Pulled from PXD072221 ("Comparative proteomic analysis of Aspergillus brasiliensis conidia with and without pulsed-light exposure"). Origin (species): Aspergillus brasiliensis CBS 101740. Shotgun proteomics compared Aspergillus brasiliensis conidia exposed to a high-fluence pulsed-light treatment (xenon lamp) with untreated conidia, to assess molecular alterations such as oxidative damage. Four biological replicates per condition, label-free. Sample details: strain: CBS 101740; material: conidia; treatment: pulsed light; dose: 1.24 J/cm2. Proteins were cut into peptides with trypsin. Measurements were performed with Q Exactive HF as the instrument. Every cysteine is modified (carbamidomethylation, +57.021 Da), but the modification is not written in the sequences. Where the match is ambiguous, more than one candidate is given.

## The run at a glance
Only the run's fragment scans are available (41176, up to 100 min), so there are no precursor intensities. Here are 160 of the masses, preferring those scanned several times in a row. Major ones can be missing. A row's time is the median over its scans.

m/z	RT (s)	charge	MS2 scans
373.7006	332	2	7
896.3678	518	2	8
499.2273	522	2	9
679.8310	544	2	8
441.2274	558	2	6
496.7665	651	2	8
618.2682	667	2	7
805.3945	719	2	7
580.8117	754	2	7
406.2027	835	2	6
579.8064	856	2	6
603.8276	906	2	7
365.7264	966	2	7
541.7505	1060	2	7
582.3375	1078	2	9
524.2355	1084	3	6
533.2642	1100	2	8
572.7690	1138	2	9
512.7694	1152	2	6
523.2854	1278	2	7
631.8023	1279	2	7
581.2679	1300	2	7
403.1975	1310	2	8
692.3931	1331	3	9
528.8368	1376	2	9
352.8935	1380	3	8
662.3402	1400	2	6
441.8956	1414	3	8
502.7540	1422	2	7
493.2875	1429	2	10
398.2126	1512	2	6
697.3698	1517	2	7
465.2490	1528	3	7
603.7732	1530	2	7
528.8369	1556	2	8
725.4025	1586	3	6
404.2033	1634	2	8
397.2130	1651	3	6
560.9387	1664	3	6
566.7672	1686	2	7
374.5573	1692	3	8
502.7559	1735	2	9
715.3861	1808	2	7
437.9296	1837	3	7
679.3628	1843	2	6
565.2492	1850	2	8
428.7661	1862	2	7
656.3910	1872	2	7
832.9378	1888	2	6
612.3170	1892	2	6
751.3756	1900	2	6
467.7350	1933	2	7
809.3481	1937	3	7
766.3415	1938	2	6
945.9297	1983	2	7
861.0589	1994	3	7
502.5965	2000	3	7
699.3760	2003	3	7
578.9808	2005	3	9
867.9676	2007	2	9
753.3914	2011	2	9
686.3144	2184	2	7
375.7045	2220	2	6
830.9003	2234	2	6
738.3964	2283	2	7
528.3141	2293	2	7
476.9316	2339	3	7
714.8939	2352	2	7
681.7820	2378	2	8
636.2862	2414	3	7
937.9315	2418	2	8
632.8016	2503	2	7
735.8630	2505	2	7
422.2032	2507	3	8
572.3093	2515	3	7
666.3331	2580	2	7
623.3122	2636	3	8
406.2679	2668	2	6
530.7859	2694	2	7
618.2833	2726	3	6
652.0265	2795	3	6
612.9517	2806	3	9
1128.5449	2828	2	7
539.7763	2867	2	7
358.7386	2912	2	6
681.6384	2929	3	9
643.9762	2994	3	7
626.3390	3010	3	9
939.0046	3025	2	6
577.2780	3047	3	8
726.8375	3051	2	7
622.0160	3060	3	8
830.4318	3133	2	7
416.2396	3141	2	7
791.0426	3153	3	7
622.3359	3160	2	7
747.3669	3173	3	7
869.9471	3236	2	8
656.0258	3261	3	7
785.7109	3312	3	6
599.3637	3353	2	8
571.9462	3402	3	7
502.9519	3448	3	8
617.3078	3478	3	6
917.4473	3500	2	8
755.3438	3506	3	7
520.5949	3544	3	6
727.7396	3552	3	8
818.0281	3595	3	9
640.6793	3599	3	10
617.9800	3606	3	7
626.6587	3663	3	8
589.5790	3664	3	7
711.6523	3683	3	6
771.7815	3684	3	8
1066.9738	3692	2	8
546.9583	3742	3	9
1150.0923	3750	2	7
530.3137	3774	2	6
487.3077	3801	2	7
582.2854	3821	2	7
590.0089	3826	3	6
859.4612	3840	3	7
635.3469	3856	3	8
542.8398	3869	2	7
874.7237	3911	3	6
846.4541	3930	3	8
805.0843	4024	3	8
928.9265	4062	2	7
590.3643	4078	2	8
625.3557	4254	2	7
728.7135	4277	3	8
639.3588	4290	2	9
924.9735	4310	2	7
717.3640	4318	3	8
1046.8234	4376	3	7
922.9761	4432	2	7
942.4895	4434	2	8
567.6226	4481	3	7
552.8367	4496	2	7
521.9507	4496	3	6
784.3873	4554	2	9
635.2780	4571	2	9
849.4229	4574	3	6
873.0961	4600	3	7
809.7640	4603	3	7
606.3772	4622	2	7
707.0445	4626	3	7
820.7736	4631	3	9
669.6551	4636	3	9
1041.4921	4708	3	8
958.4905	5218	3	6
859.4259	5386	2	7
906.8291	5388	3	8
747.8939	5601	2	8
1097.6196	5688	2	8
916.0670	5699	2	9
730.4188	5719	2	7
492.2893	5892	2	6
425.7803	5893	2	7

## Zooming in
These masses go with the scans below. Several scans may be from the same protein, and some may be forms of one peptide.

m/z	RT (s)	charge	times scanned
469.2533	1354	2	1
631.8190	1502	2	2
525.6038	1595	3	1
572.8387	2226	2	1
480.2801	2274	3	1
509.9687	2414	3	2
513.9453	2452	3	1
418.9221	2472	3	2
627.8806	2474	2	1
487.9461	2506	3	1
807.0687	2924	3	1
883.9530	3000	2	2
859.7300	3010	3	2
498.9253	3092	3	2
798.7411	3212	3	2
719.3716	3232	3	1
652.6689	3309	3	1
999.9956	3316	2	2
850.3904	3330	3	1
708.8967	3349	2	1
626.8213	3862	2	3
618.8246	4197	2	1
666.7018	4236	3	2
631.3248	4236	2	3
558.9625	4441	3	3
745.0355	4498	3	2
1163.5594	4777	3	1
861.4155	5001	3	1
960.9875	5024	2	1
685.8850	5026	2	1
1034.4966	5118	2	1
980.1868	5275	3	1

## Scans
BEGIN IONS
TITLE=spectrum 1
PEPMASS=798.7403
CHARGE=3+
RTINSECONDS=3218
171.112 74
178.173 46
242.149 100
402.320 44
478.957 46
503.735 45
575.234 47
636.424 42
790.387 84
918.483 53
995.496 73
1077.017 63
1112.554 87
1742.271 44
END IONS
Likeliest peptide: AVAYSGLKEEDEALKDLQEASK, probability 0.60
Annotated peaks:
- 790.387: y7
- 918.483: y8
- 995.496: y18(2+)
- 1077.017: y19(2+)
- 1112.554: y20(2+)
- 171.112: b2
- 242.149: b3

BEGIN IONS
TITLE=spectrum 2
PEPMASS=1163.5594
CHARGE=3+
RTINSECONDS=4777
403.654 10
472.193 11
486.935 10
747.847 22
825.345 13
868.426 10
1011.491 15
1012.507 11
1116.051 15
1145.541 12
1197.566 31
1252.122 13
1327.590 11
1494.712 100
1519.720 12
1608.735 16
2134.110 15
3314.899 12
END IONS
Likeliest peptide: LVGLGEDHTLENQSDSPSLPAEWNANTAFAFR at M+2, probability 0.60
Annotated peaks:
- 1011.491: y9
- 1197.566: y10
- 1494.712: y13
- 747.847: y13(2+)
- 1608.735: b15
- 1145.541: b22(2+)

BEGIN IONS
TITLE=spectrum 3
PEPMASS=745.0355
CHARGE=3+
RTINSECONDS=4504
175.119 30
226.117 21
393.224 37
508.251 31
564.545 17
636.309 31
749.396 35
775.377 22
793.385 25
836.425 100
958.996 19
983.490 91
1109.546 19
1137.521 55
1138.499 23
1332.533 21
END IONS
Likeliest peptide: KYPQFEQSEIFSLQDAFR, probability 0.99
Annotated peaks:
- 175.119: y1
- 393.224: y3
- 508.251: y4
- 636.309: y5
- 749.396: y6
- 836.425: y7
- 983.490: y8
- 793.385: b6
- 1137.521: b9
- 775.377: b6-H2O
- 226.117: int PQ

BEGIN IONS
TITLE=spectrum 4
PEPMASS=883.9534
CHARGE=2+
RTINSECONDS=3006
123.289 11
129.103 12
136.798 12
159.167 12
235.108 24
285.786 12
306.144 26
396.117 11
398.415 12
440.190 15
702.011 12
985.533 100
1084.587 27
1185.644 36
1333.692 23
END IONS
Likeliest peptide: YAAEFTVPVDRIEEK, probability 0.90
Annotated peaks:
- 985.533: y8
- 1084.587: y9
- 1185.644: y10
- 235.108: b2
- 306.144: b3
- 129.103: y1-H2O

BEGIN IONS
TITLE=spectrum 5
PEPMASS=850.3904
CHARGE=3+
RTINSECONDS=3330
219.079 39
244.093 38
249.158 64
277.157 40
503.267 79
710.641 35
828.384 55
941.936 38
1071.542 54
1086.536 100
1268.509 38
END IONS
Likeliest peptide: YLNEFPEPDEQDPKDLDPQMK at M+1, probability 0.60
Annotated peaks:
- 503.267: y4
- 1071.542: y9
- 828.384: y14(2+)
- 277.157: b2
- 249.158: a2
- 244.093: int NE

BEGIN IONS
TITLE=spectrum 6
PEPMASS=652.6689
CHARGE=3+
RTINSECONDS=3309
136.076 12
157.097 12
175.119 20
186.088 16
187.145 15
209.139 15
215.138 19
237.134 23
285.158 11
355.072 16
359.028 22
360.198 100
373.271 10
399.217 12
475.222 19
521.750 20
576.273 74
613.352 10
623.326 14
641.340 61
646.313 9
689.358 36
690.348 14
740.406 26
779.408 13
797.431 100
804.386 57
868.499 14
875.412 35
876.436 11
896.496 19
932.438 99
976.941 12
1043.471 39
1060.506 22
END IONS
Likeliest peptide: HVGFSLVGVQGADITDGQR, probability 0.99
Annotated peaks:
- 175.119: y1
- 360.198: y3
- 475.222: y4
- 576.273: y5
- 689.358: y6
- 804.386: y7
- 875.412: y8
- 932.438: y9
- 1060.506: y10
- 237.134: b2
- 641.340: b6
- 740.406: b7
- 797.431: b8
- 399.217: b8(2+)
- 896.496: b9
- 1043.471: y10-NH3
- 521.750: y10-H2O(2+)
- 623.326: b6-H2O
- 779.408: b8-H2O
- 209.139: a2
- 868.499: a9
- 157.097: int VG
- 186.088: int QG
- 187.145: int IT-CO
- 215.138: int IT

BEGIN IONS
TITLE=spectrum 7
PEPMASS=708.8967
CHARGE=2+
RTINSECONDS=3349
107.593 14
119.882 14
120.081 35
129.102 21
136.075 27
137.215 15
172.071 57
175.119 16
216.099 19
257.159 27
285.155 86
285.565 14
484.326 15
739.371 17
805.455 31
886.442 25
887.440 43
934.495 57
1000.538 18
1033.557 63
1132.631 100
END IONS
Likeliest peptide: NGIVVESYAPIVR, probability 0.99
Annotated peaks:
- 175.119: y1
- 484.326: y4
- 805.455: y7
- 934.495: y8
- 1033.557: y9
- 1132.631: y10
- 172.071: b2
- 285.155: b3
- 257.159: a3
- 136.075: imm Y

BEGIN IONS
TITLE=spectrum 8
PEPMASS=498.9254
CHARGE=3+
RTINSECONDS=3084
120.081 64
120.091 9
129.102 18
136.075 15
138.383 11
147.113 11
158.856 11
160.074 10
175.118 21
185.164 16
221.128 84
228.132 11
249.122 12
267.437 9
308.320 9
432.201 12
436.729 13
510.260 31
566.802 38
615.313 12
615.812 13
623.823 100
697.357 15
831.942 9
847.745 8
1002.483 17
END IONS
Likeliest peptide: TFNLFANVRPCR, probability 0.99
Annotated peaks:
- 175.118: y1
- 432.201: y3
- 436.729: y7(2+)
- 510.260: y8(2+)
- 566.802: y9(2+)
- 623.823: y10(2+)
- 697.357: y11(2+)
- 249.122: b2
- 1002.483: y8-NH3
- 615.313: y10-NH3(2+)
- 221.128: a2
- 228.132: int NL
- 120.081: imm F
- 615.812: y10-NH3(2+)+i

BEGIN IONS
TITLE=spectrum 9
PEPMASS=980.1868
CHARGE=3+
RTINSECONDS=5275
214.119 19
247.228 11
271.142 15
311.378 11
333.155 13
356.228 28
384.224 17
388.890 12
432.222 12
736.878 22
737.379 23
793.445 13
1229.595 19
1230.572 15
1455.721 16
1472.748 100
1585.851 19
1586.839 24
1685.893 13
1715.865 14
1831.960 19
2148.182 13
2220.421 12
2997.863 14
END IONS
Likeliest peptide: GGVIGIFFENAFVIPVGESVHTFFQPK at M+2, probability 0.60
Annotated peaks:
- 1472.748: y13
- 736.878: y13(2+)
- 1585.851: y14
- 1831.960: y16
- 214.119: b3
- 384.224: b5
- 1455.721: y13-NH3
- 356.228: a5
- 333.155: int NAF
- 432.222: int NAFV
- 737.379: y13(2+)+i

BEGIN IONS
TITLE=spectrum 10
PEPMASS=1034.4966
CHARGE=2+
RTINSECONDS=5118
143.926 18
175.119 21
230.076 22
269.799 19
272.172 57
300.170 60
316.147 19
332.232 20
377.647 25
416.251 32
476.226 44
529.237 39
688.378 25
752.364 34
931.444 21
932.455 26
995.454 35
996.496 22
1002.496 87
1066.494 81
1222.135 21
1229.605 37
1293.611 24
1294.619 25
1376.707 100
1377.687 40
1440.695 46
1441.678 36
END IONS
Likeliest peptide: LWNDVFNLAQDYIGM(ox)PR, probability 0.99
Annotated peaks:
- 175.119: y1
- 272.172: y2
- 476.226: y4
- 752.364: y6
- 995.454: y8
- 1066.494: y9
- 1293.611: y11
- 1440.695: y12
- 300.170: b2
- 529.237: b4
- 1002.496: b8
- 688.378: y6-CH4SO
- 230.076: int ND
- 1294.619: y11+i

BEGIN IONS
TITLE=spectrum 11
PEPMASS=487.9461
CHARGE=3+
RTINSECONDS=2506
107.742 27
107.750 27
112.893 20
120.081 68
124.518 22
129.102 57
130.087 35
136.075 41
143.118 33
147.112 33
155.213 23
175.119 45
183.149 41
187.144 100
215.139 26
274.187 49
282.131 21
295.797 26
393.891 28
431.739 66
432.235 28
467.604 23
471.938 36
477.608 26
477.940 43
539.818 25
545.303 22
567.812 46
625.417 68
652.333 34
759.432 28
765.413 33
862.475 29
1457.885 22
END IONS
Likeliest peptide: no peptide assigned

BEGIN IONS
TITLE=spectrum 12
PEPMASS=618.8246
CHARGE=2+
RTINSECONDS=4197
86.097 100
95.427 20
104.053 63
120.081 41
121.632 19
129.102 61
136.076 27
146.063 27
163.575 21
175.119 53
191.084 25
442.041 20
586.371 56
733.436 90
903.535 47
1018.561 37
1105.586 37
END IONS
Likeliest peptide: MSDGLFLNLAR, probability 0.99
Annotated peaks:
- 175.119: y1
- 586.371: y5
- 733.436: y6
- 903.535: y8
- 1018.561: y9
- 1105.586: y10
- 191.084: a2
- 86.097: imm L/I
- 104.053: imm M
- 120.081: imm F

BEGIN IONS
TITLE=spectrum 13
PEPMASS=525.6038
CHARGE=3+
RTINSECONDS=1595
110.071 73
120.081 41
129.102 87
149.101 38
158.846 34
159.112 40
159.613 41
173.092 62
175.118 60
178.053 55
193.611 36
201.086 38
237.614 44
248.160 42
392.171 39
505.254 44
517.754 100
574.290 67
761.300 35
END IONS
Likeliest peptide: AEQVLTNADKLGCR, probability 0.90
Annotated peaks:
- 175.118: y1
- 392.171: y3
- 505.254: y4
- 517.754: y9(2+)
- 574.290: y10(2+)
- 201.086: b2
- 173.092: a2

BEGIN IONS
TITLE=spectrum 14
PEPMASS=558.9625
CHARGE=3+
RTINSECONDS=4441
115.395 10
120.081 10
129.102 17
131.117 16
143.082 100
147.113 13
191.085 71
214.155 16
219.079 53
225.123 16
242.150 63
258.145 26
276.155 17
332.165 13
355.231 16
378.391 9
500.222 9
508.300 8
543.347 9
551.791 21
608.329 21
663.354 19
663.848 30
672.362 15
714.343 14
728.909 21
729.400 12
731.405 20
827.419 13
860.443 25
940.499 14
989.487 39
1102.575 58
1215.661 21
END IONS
Likeliest peptide: SMLQILEEIRADEK, probability 0.99
Annotated peaks:
- 147.113: y1
- 276.155: y2
- 731.405: y6
- 860.443: y7
- 989.487: y8
- 1102.575: y9
- 551.791: y9(2+)
- 1215.661: y10
- 608.329: y10(2+)
- 672.362: y11(2+)
- 728.909: y12(2+)
- 219.079: b2
- 332.165: b3
- 129.102: y1-H2O
- 258.145: y2-H2O
- 663.354: y11-H2O(2+)
- 663.848: y11-NH3(2+)
- 191.085: a2
- 214.155: int LQ-CO
- 242.150: int LQ
- 355.231: int LQI

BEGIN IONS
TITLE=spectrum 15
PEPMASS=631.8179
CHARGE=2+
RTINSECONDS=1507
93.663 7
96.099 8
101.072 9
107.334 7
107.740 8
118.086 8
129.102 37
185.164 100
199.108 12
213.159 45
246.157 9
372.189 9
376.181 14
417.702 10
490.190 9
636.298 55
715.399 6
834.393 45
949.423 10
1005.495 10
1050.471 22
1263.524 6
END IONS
Likeliest peptide: IVTDPTPYNDK, probability 0.99
Annotated peaks:
- 376.181: y3
- 636.298: y5
- 834.393: y7
- 417.702: y7(2+)
- 949.423: y8
- 1050.471: y9
- 213.159: b2
- 129.102: y1-H2O
- 185.164: a2
- 199.108: int PT
- 490.190: int PYND

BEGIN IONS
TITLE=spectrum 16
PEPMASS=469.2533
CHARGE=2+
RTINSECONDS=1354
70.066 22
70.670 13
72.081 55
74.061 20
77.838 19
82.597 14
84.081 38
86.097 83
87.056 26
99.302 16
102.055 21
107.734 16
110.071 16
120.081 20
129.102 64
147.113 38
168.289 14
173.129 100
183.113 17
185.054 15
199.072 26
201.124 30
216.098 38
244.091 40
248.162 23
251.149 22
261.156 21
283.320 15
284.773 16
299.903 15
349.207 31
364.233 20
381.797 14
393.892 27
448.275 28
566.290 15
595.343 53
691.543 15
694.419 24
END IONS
Likeliest peptide: NEVFVTTK, probability 0.99
Annotated peaks:
- 147.113: y1
- 248.162: y2
- 349.207: y3
- 448.275: y4
- 595.343: y5
- 694.419: y6
- 244.091: b2
- 129.102: y1-H2O
- 87.056: a1
- 216.098: a2
- 72.081: imm V
- 74.061: imm T
- 84.081: imm K-NH3
- 102.055: imm E
- 120.081: imm F

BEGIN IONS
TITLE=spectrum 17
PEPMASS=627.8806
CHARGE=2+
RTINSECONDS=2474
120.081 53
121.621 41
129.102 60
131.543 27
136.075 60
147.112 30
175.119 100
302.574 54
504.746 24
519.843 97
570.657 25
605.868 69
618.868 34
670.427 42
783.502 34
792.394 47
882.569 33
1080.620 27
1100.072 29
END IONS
Likeliest peptide: TDRVLPTLIAR, probability 0.99
Annotated peaks:
- 175.119: y1
- 670.427: y6
- 783.502: y7
- 882.569: y8
- 519.843: y9(2+)
- 1080.620: b10
- 618.868: parent-H2O(2+)

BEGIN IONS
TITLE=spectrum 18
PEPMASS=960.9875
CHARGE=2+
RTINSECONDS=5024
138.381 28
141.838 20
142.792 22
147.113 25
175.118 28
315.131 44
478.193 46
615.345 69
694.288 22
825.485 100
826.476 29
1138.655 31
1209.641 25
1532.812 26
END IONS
Likeliest peptide: (ac)-SANYSFADVVPLPNSAVK, probability 0.90
Annotated peaks:
- 147.113: y1
- 615.345: y6
- 825.485: y8
- 1138.655: y11
- 315.131: b3
- 478.193: b4
- 694.288: b6-H2O

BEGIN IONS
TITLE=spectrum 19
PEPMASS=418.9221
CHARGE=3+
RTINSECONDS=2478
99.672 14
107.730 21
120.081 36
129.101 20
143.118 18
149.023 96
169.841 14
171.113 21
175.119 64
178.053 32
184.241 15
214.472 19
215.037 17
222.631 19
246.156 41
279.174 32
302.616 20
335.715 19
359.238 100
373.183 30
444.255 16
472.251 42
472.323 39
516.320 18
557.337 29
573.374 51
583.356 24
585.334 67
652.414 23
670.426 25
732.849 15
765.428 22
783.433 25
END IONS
Likeliest peptide: TDRVLPTLIAR, probability 0.99
Annotated peaks:
- 175.119: y1
- 246.156: y2
- 359.238: y3
- 472.323: y4
- 573.374: y5
- 670.426: y6
- 335.715: y6(2+)
- 373.183: b3
- 472.251: b4
- 585.334: b5
- 783.433: b7
- 652.414: y6-H2O
- 765.428: b7-H2O
- 444.255: a4
- 557.337: a5

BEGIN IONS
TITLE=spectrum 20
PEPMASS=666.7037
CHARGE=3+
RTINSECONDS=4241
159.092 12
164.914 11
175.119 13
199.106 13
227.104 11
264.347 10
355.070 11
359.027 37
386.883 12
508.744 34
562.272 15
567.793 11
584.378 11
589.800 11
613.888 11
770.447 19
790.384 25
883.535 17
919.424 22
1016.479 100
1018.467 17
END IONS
Likeliest peptide: KLGATIWLVPEDICQVR, probability 0.90
Annotated peaks:
- 175.119: y1
- 562.272: y4
- 790.384: y6
- 919.424: y7
- 1016.479: y8
- 508.744: y8(2+)
- 584.378: b6
- 770.447: b7
- 883.535: b8
- 159.092: imm W

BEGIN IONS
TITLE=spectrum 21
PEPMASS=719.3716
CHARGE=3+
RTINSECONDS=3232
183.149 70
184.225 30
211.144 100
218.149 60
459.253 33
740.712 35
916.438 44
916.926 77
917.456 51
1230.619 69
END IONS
Likeliest peptide: IPIPDEM(ox)IPTDSRVEIDAK at M+1, probability 0.90
Annotated peaks:
- 218.149: y2
- 459.253: y8(2+)
- 1230.619: y11
- 916.438: y16(2+)
- 211.144: b2
- 183.149: a2

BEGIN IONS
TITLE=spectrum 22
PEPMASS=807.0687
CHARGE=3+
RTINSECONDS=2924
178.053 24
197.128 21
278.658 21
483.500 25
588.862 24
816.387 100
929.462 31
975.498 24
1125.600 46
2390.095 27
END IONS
Likeliest peptide: FASM(ox)QSQAASVPAPVLPGNGAGTSR at M+2, probability 0.55
Annotated peaks:
- 816.387: y9
- 929.462: y10
- 1125.600: y12
- 197.128: int VP

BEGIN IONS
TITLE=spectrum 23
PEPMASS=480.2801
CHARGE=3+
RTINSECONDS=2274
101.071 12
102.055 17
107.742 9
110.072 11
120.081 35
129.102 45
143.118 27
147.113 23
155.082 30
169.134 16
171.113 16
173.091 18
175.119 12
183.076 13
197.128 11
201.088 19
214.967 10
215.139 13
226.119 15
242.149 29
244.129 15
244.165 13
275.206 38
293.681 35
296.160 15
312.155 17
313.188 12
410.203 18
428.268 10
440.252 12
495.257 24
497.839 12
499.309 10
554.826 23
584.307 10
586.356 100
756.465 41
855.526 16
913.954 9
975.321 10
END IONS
Likeliest peptide: unidentified

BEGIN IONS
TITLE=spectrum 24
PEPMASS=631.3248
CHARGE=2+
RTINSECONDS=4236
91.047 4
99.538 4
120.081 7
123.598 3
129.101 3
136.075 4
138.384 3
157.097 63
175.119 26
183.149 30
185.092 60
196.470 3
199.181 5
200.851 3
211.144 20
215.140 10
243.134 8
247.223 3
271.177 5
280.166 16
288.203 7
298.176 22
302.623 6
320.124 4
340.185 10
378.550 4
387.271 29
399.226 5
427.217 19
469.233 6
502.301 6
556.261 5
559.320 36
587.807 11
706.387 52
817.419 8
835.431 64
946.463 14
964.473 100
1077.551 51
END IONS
Likeliest peptide: SPLEEFGDVLR, probability 0.99
Annotated peaks:
- 175.119: y1
- 288.203: y2
- 387.271: y3
- 502.301: y4
- 559.320: y5
- 280.166: y5(2+)
- 706.387: y6
- 835.431: y7
- 964.473: y8
- 1077.551: y9
- 587.807: y10(2+)
- 185.092: b2
- 298.176: b3
- 427.217: b4
- 556.261: b5
- 271.177: y2-NH3
- 817.419: y7-H2O
- 946.463: y8-H2O
- 157.097: a2
- 399.226: a4
- 183.149: int PL-CO
- 211.144: int PL
- 215.140: int LE-CO
- 243.134: int LE
- 320.124: int FGD
- 340.185: int PLE
- 120.081: imm F

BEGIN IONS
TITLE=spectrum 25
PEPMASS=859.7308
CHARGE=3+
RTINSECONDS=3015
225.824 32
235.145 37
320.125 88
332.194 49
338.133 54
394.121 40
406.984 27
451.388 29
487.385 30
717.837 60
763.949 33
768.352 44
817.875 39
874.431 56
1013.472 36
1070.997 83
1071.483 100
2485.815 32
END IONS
Likeliest peptide: SSYVDYDLVTPGRNDEEAYANAK, probability 0.90
Annotated peaks:
- 332.194: y3
- 717.837: y13(2+)
- 768.352: y14(2+)
- 874.431: y16(2+)
- 1013.472: y18(2+)
- 1070.997: y19(2+)
- 338.133: b3
- 320.125: b3-H2O
- 394.121: int DYD

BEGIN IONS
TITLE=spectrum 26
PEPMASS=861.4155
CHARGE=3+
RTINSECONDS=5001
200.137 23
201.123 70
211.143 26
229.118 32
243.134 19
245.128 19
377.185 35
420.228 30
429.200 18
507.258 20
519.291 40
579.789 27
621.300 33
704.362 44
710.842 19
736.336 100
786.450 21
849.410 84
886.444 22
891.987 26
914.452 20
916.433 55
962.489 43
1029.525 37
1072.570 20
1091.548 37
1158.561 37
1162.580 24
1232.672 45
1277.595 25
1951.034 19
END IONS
Likeliest peptide: DIAKEFPDIEFDAELLDNSCLK, probability 0.99
Annotated peaks:
- 420.228: y3
- 507.258: y4
- 621.300: y5
- 736.336: y6
- 849.410: y7
- 962.489: y8
- 1091.548: y9
- 1162.580: y10
- 1277.595: y11
- 229.118: b2
- 704.362: b6
- 916.433: b8
- 1029.525: b9
- 1158.561: b10
- 579.789: b10(2+)
- 710.842: b12(2+)
- 245.128: y4-H2O(2+)
- 201.123: a2
- 200.137: int AK
- 243.134: int IE
- 429.200: int DAEL

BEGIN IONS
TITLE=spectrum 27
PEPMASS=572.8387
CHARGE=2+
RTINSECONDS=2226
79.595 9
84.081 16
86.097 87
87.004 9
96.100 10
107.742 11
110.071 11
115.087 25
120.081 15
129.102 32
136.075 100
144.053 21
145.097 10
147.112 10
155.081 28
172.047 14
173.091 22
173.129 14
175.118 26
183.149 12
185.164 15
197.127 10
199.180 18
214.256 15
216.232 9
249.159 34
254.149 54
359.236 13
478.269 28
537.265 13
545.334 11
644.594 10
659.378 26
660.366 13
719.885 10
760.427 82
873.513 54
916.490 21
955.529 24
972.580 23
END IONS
Likeliest peptide: ATVLTNSVIAR, probability 0.99
Annotated peaks:
- 175.118: y1
- 359.236: y3
- 545.334: y5
- 659.378: y6
- 760.427: y7
- 873.513: y8
- 972.580: y9
- 173.091: b2
- 155.081: b2-H2O
- 254.149: b3-H2O
- 145.097: a2
- 86.097: imm L/I

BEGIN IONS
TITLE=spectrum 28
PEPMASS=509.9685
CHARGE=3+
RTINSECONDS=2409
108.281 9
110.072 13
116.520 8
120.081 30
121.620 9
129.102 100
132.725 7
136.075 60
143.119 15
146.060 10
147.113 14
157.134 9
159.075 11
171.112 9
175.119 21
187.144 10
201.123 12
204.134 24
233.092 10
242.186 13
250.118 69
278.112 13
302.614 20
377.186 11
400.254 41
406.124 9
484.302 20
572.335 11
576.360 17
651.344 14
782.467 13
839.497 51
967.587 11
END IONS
Likeliest peptide: NYVALKGPLATPVGK, probability 0.99
Annotated peaks:
- 147.113: y1
- 204.134: y2
- 400.254: y4
- 572.335: y6
- 782.467: y8
- 839.497: y9
- 967.587: y10
- 484.302: y10(2+)
- 576.360: y12(2+)
- 278.112: b2
- 129.102: y1-H2O
- 250.118: a2
- 143.119: int VA-CO
- 171.112: int VA
- 242.186: int LK
- 136.075: imm Y

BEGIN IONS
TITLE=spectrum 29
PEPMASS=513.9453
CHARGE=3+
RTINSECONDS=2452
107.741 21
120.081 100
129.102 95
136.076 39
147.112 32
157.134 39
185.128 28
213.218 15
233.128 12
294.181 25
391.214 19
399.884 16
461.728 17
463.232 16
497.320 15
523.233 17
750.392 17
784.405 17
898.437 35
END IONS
Likeliest peptide: IASELKNFGNTAFK, probability 0.90
Annotated peaks:
- 147.112: y1
- 294.181: y2
- 784.405: y7
- 898.437: y8
- 185.128: b2
- 129.102: y1-H2O
- 157.134: a2
- 120.081: imm F

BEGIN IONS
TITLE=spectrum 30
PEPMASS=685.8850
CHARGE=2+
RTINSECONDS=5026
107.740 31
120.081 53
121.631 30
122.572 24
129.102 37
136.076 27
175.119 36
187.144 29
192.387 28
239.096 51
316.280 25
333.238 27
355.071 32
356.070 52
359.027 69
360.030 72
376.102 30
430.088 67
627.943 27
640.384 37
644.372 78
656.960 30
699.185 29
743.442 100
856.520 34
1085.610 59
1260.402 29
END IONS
Likeliest peptide: ATLDNLVQDILR, probability 0.90
Annotated peaks:
- 175.119: y1
- 644.372: y5
- 743.442: y6
- 856.520: y7

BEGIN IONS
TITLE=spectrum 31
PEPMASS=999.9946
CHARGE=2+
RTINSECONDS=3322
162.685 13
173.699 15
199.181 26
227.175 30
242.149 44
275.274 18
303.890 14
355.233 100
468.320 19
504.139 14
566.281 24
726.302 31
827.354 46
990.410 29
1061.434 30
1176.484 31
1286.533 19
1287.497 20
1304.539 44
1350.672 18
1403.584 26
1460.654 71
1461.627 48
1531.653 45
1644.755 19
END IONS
Likeliest peptide: LLQLAGVQDAYTCSSGSTK, probability 0.99
Annotated peaks:
- 566.281: y6
- 726.302: y7
- 827.354: y8
- 990.410: y9
- 1176.484: y11
- 1304.539: y12
- 1403.584: y13
- 1460.654: y14
- 1531.653: y15
- 1644.755: y16
- 227.175: b2
- 355.233: b3
- 468.320: b4
- 1286.533: y12-H2O
- 1287.497: y12-NH3
- 199.181: a2
- 242.149: int LQ

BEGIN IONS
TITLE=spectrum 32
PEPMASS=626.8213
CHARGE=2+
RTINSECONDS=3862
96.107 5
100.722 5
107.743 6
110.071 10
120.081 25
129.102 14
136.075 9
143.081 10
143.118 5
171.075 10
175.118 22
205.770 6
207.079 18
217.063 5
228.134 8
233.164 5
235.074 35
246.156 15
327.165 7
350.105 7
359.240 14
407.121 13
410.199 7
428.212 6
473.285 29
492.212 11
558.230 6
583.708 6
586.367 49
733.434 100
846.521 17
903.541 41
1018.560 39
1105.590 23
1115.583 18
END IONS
Compared with scan 12, this peptide measures about 15.99 Da heavier. The peaks in common include scan 12's y1, y5, y6, y8, y9 and y10.
Likeliest peptide: M(ox)SDGLFLNLAR, probability 0.99
Annotated peaks:
- 175.118: y1
- 246.156: y2
- 359.240: y3
- 473.285: y4
- 586.367: y5
- 733.434: y6
- 846.521: y7
- 903.541: y8
- 1018.560: y9
- 1105.590: y10
- 235.074: b2
- 350.105: b3
- 407.121: b4
- 171.075: b2-CH4SO
- 217.063: b2-H2O
- 207.079: a2
- 228.134: int LN
- 120.081: imm F

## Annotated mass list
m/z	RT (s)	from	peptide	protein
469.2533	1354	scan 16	NEVFVTTK	D-xylose reductase [NAD(P)H] (A0A1L9U8C0)
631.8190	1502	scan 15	IVTDPTPYNDK	Isocitrate dehydrogenase [NAD] subunit 2, mitochondrial (A0A1L9UPW0)
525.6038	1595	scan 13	AEQVLTNADKLGCR	Fimbrin (A0A1L9U7G7)
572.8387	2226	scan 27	ATVLTNSVIAR	Glucose-methanol-choline oxidoreductase N-terminal domain-containing protein (A0A1L9V1G5)
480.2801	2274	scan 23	no label	-
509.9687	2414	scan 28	NYVALKGPLATPVGK	Isocitrate dehydrogenase [NAD] subunit 2, mitochondrial (A0A1L9UPW0)
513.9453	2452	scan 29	IASELKNFGNTAFK	peptidylprolyl isomerase (A0A1L9ULU1)
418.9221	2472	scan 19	TDRVLPTLIAR	Malate synthase (A0A1L9UBU2)
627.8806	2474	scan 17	TDRVLPTLIAR	Malate synthase (A0A1L9UBU2)
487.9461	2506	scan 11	no label	-
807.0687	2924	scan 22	FASM(ox)QSQAASVPAPVLPGNGAGTSR at M+2 (uncertain)	Fimbrin (A0A1L9U7G7), if the peptide is right
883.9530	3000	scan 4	YAAEFTVPVDRIEEK	HypA-like protein (A0A1L9UCH5)
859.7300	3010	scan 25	SSYVDYDLVTPGRNDEEAYANAK	Fimbrin (A0A1L9U7G7)
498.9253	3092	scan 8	TFNLFANVRPCR	Isocitrate dehydrogenase [NAD] subunit 2, mitochondrial (A0A1L9UPW0)
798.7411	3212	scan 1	AVAYSGLKEEDEALKDLQEASK (uncertain)	peptidylprolyl isomerase (A0A1L9ULU1), if the peptide is right
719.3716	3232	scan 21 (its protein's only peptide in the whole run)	IPIPDEM(ox)IPTDSRVEIDAK at M+1	Aldolase (A0A1L9U838) (rests on one peptide)
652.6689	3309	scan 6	HVGFSLVGVQGADITDGQR	Fimbrin (A0A1L9U7G7)
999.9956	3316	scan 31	LLQLAGVQDAYTCSSGSTK	Small ribosomal subunit protein uS5 (A0A1L9U4B5)
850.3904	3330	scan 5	YLNEFPEPDEQDPKDLDPQMK at M+1 (uncertain)	peptidylprolyl isomerase (A0A1L9ULU1), if the peptide is right
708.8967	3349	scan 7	NGIVVESYAPIVR	D-xylose reductase [NAD(P)H] (A0A1L9U8C0)
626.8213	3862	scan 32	M(ox)SDGLFLNLAR	Isocitrate dehydrogenase [NAD] subunit 2, mitochondrial (A0A1L9UPW0)
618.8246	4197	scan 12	MSDGLFLNLAR	Isocitrate dehydrogenase [NAD] subunit 2, mitochondrial (A0A1L9UPW0)
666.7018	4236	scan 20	KLGATIWLVPEDICQVR	Fimbrin (A0A1L9U7G7)
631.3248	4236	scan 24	SPLEEFGDVLR	Small ribosomal subunit protein uS5 (A0A1L9U4B5)
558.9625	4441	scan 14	SMLQILEEIRADEK	HypA-like protein (A0A1L9UCH5)
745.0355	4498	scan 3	KYPQFEQSEIFSLQDAFR	Fimbrin (A0A1L9U7G7)
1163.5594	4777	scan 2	LVGLGEDHTLENQSDSPSLPAEWNANTAFAFR at M+2 (uncertain)	Uncharacterized protein (A0A1L9V0N4), if the peptide is right
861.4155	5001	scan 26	DIAKEFPDIEFDAELLDNSCLK	Isocitrate dehydrogenase [NAD] subunit 2, mitochondrial (A0A1L9UPW0)
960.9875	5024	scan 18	(ac)-SANYSFADVVPLPNSAVK	D-xylose reductase [NAD(P)H] (A0A1L9U8C0)
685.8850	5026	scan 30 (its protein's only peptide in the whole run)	ATLDNLVQDILR	Ubiquitin-activating enzyme E1-like (A0A1L9V0P3) (rests on one peptide)
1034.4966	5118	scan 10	LWNDVFNLAQDYIGM(ox)PR	Malate synthase (A0A1L9UBU2)
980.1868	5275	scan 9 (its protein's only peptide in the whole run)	GGVIGIFFENAFVIPVGESVHTFFQPK at M+2 (uncertain)	AB hydrolase-1 domain-containing protein (A0A1L9U3D4), if the peptide is right (rests on one peptide)

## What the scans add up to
- Scans 3, 6, 13, 20 and 25: 5 peptides of Fimbrin (ASPBRDRAFT_59044, A0A1L9U7G7). These scans cover residues 12-29, 349-362, 488-506, 582-604 and 612-628 of its 647 residues. Scan 22 may belong here too.
- Scans 4 and 14: 2 peptides of HypA-like protein (ASPBRDRAFT_45694, A0A1L9UCH5). These scans cover residues 266-279 and 307-321 of its 498 residues.
- Scans 7, 16 and 18: 3 peptides of D-xylose reductase [NAD(P)H] (ASPBRDRAFT_78137, A0A1L9U8C0). These scans cover residues 2-19, 74-81 and 189-201 of its 283 residues.
- Scans 8, 12, 15, 26, 28 and 32: 5 peptides of Isocitrate dehydrogenase [NAD] subunit 2, mitochondrial (ASPBRDRAFT_511333, A0A1L9UPW0). These scans cover residues 113-127, 139-150 and 228-271 of its 385 residues.
- Scans 10, 17 and 19: 2 peptides of Malate synthase (ASPBRDRAFT_46355, A0A1L9UBU2). These scans cover residues 158-168 and 226-242 of its 542 residues.
- Scans 24 and 31: 2 peptides of Small ribosomal subunit protein uS5 (ASPBRDRAFT_137768, A0A1L9U4B5). These scans cover residues 193-211 and 244-254 of its 259 residues.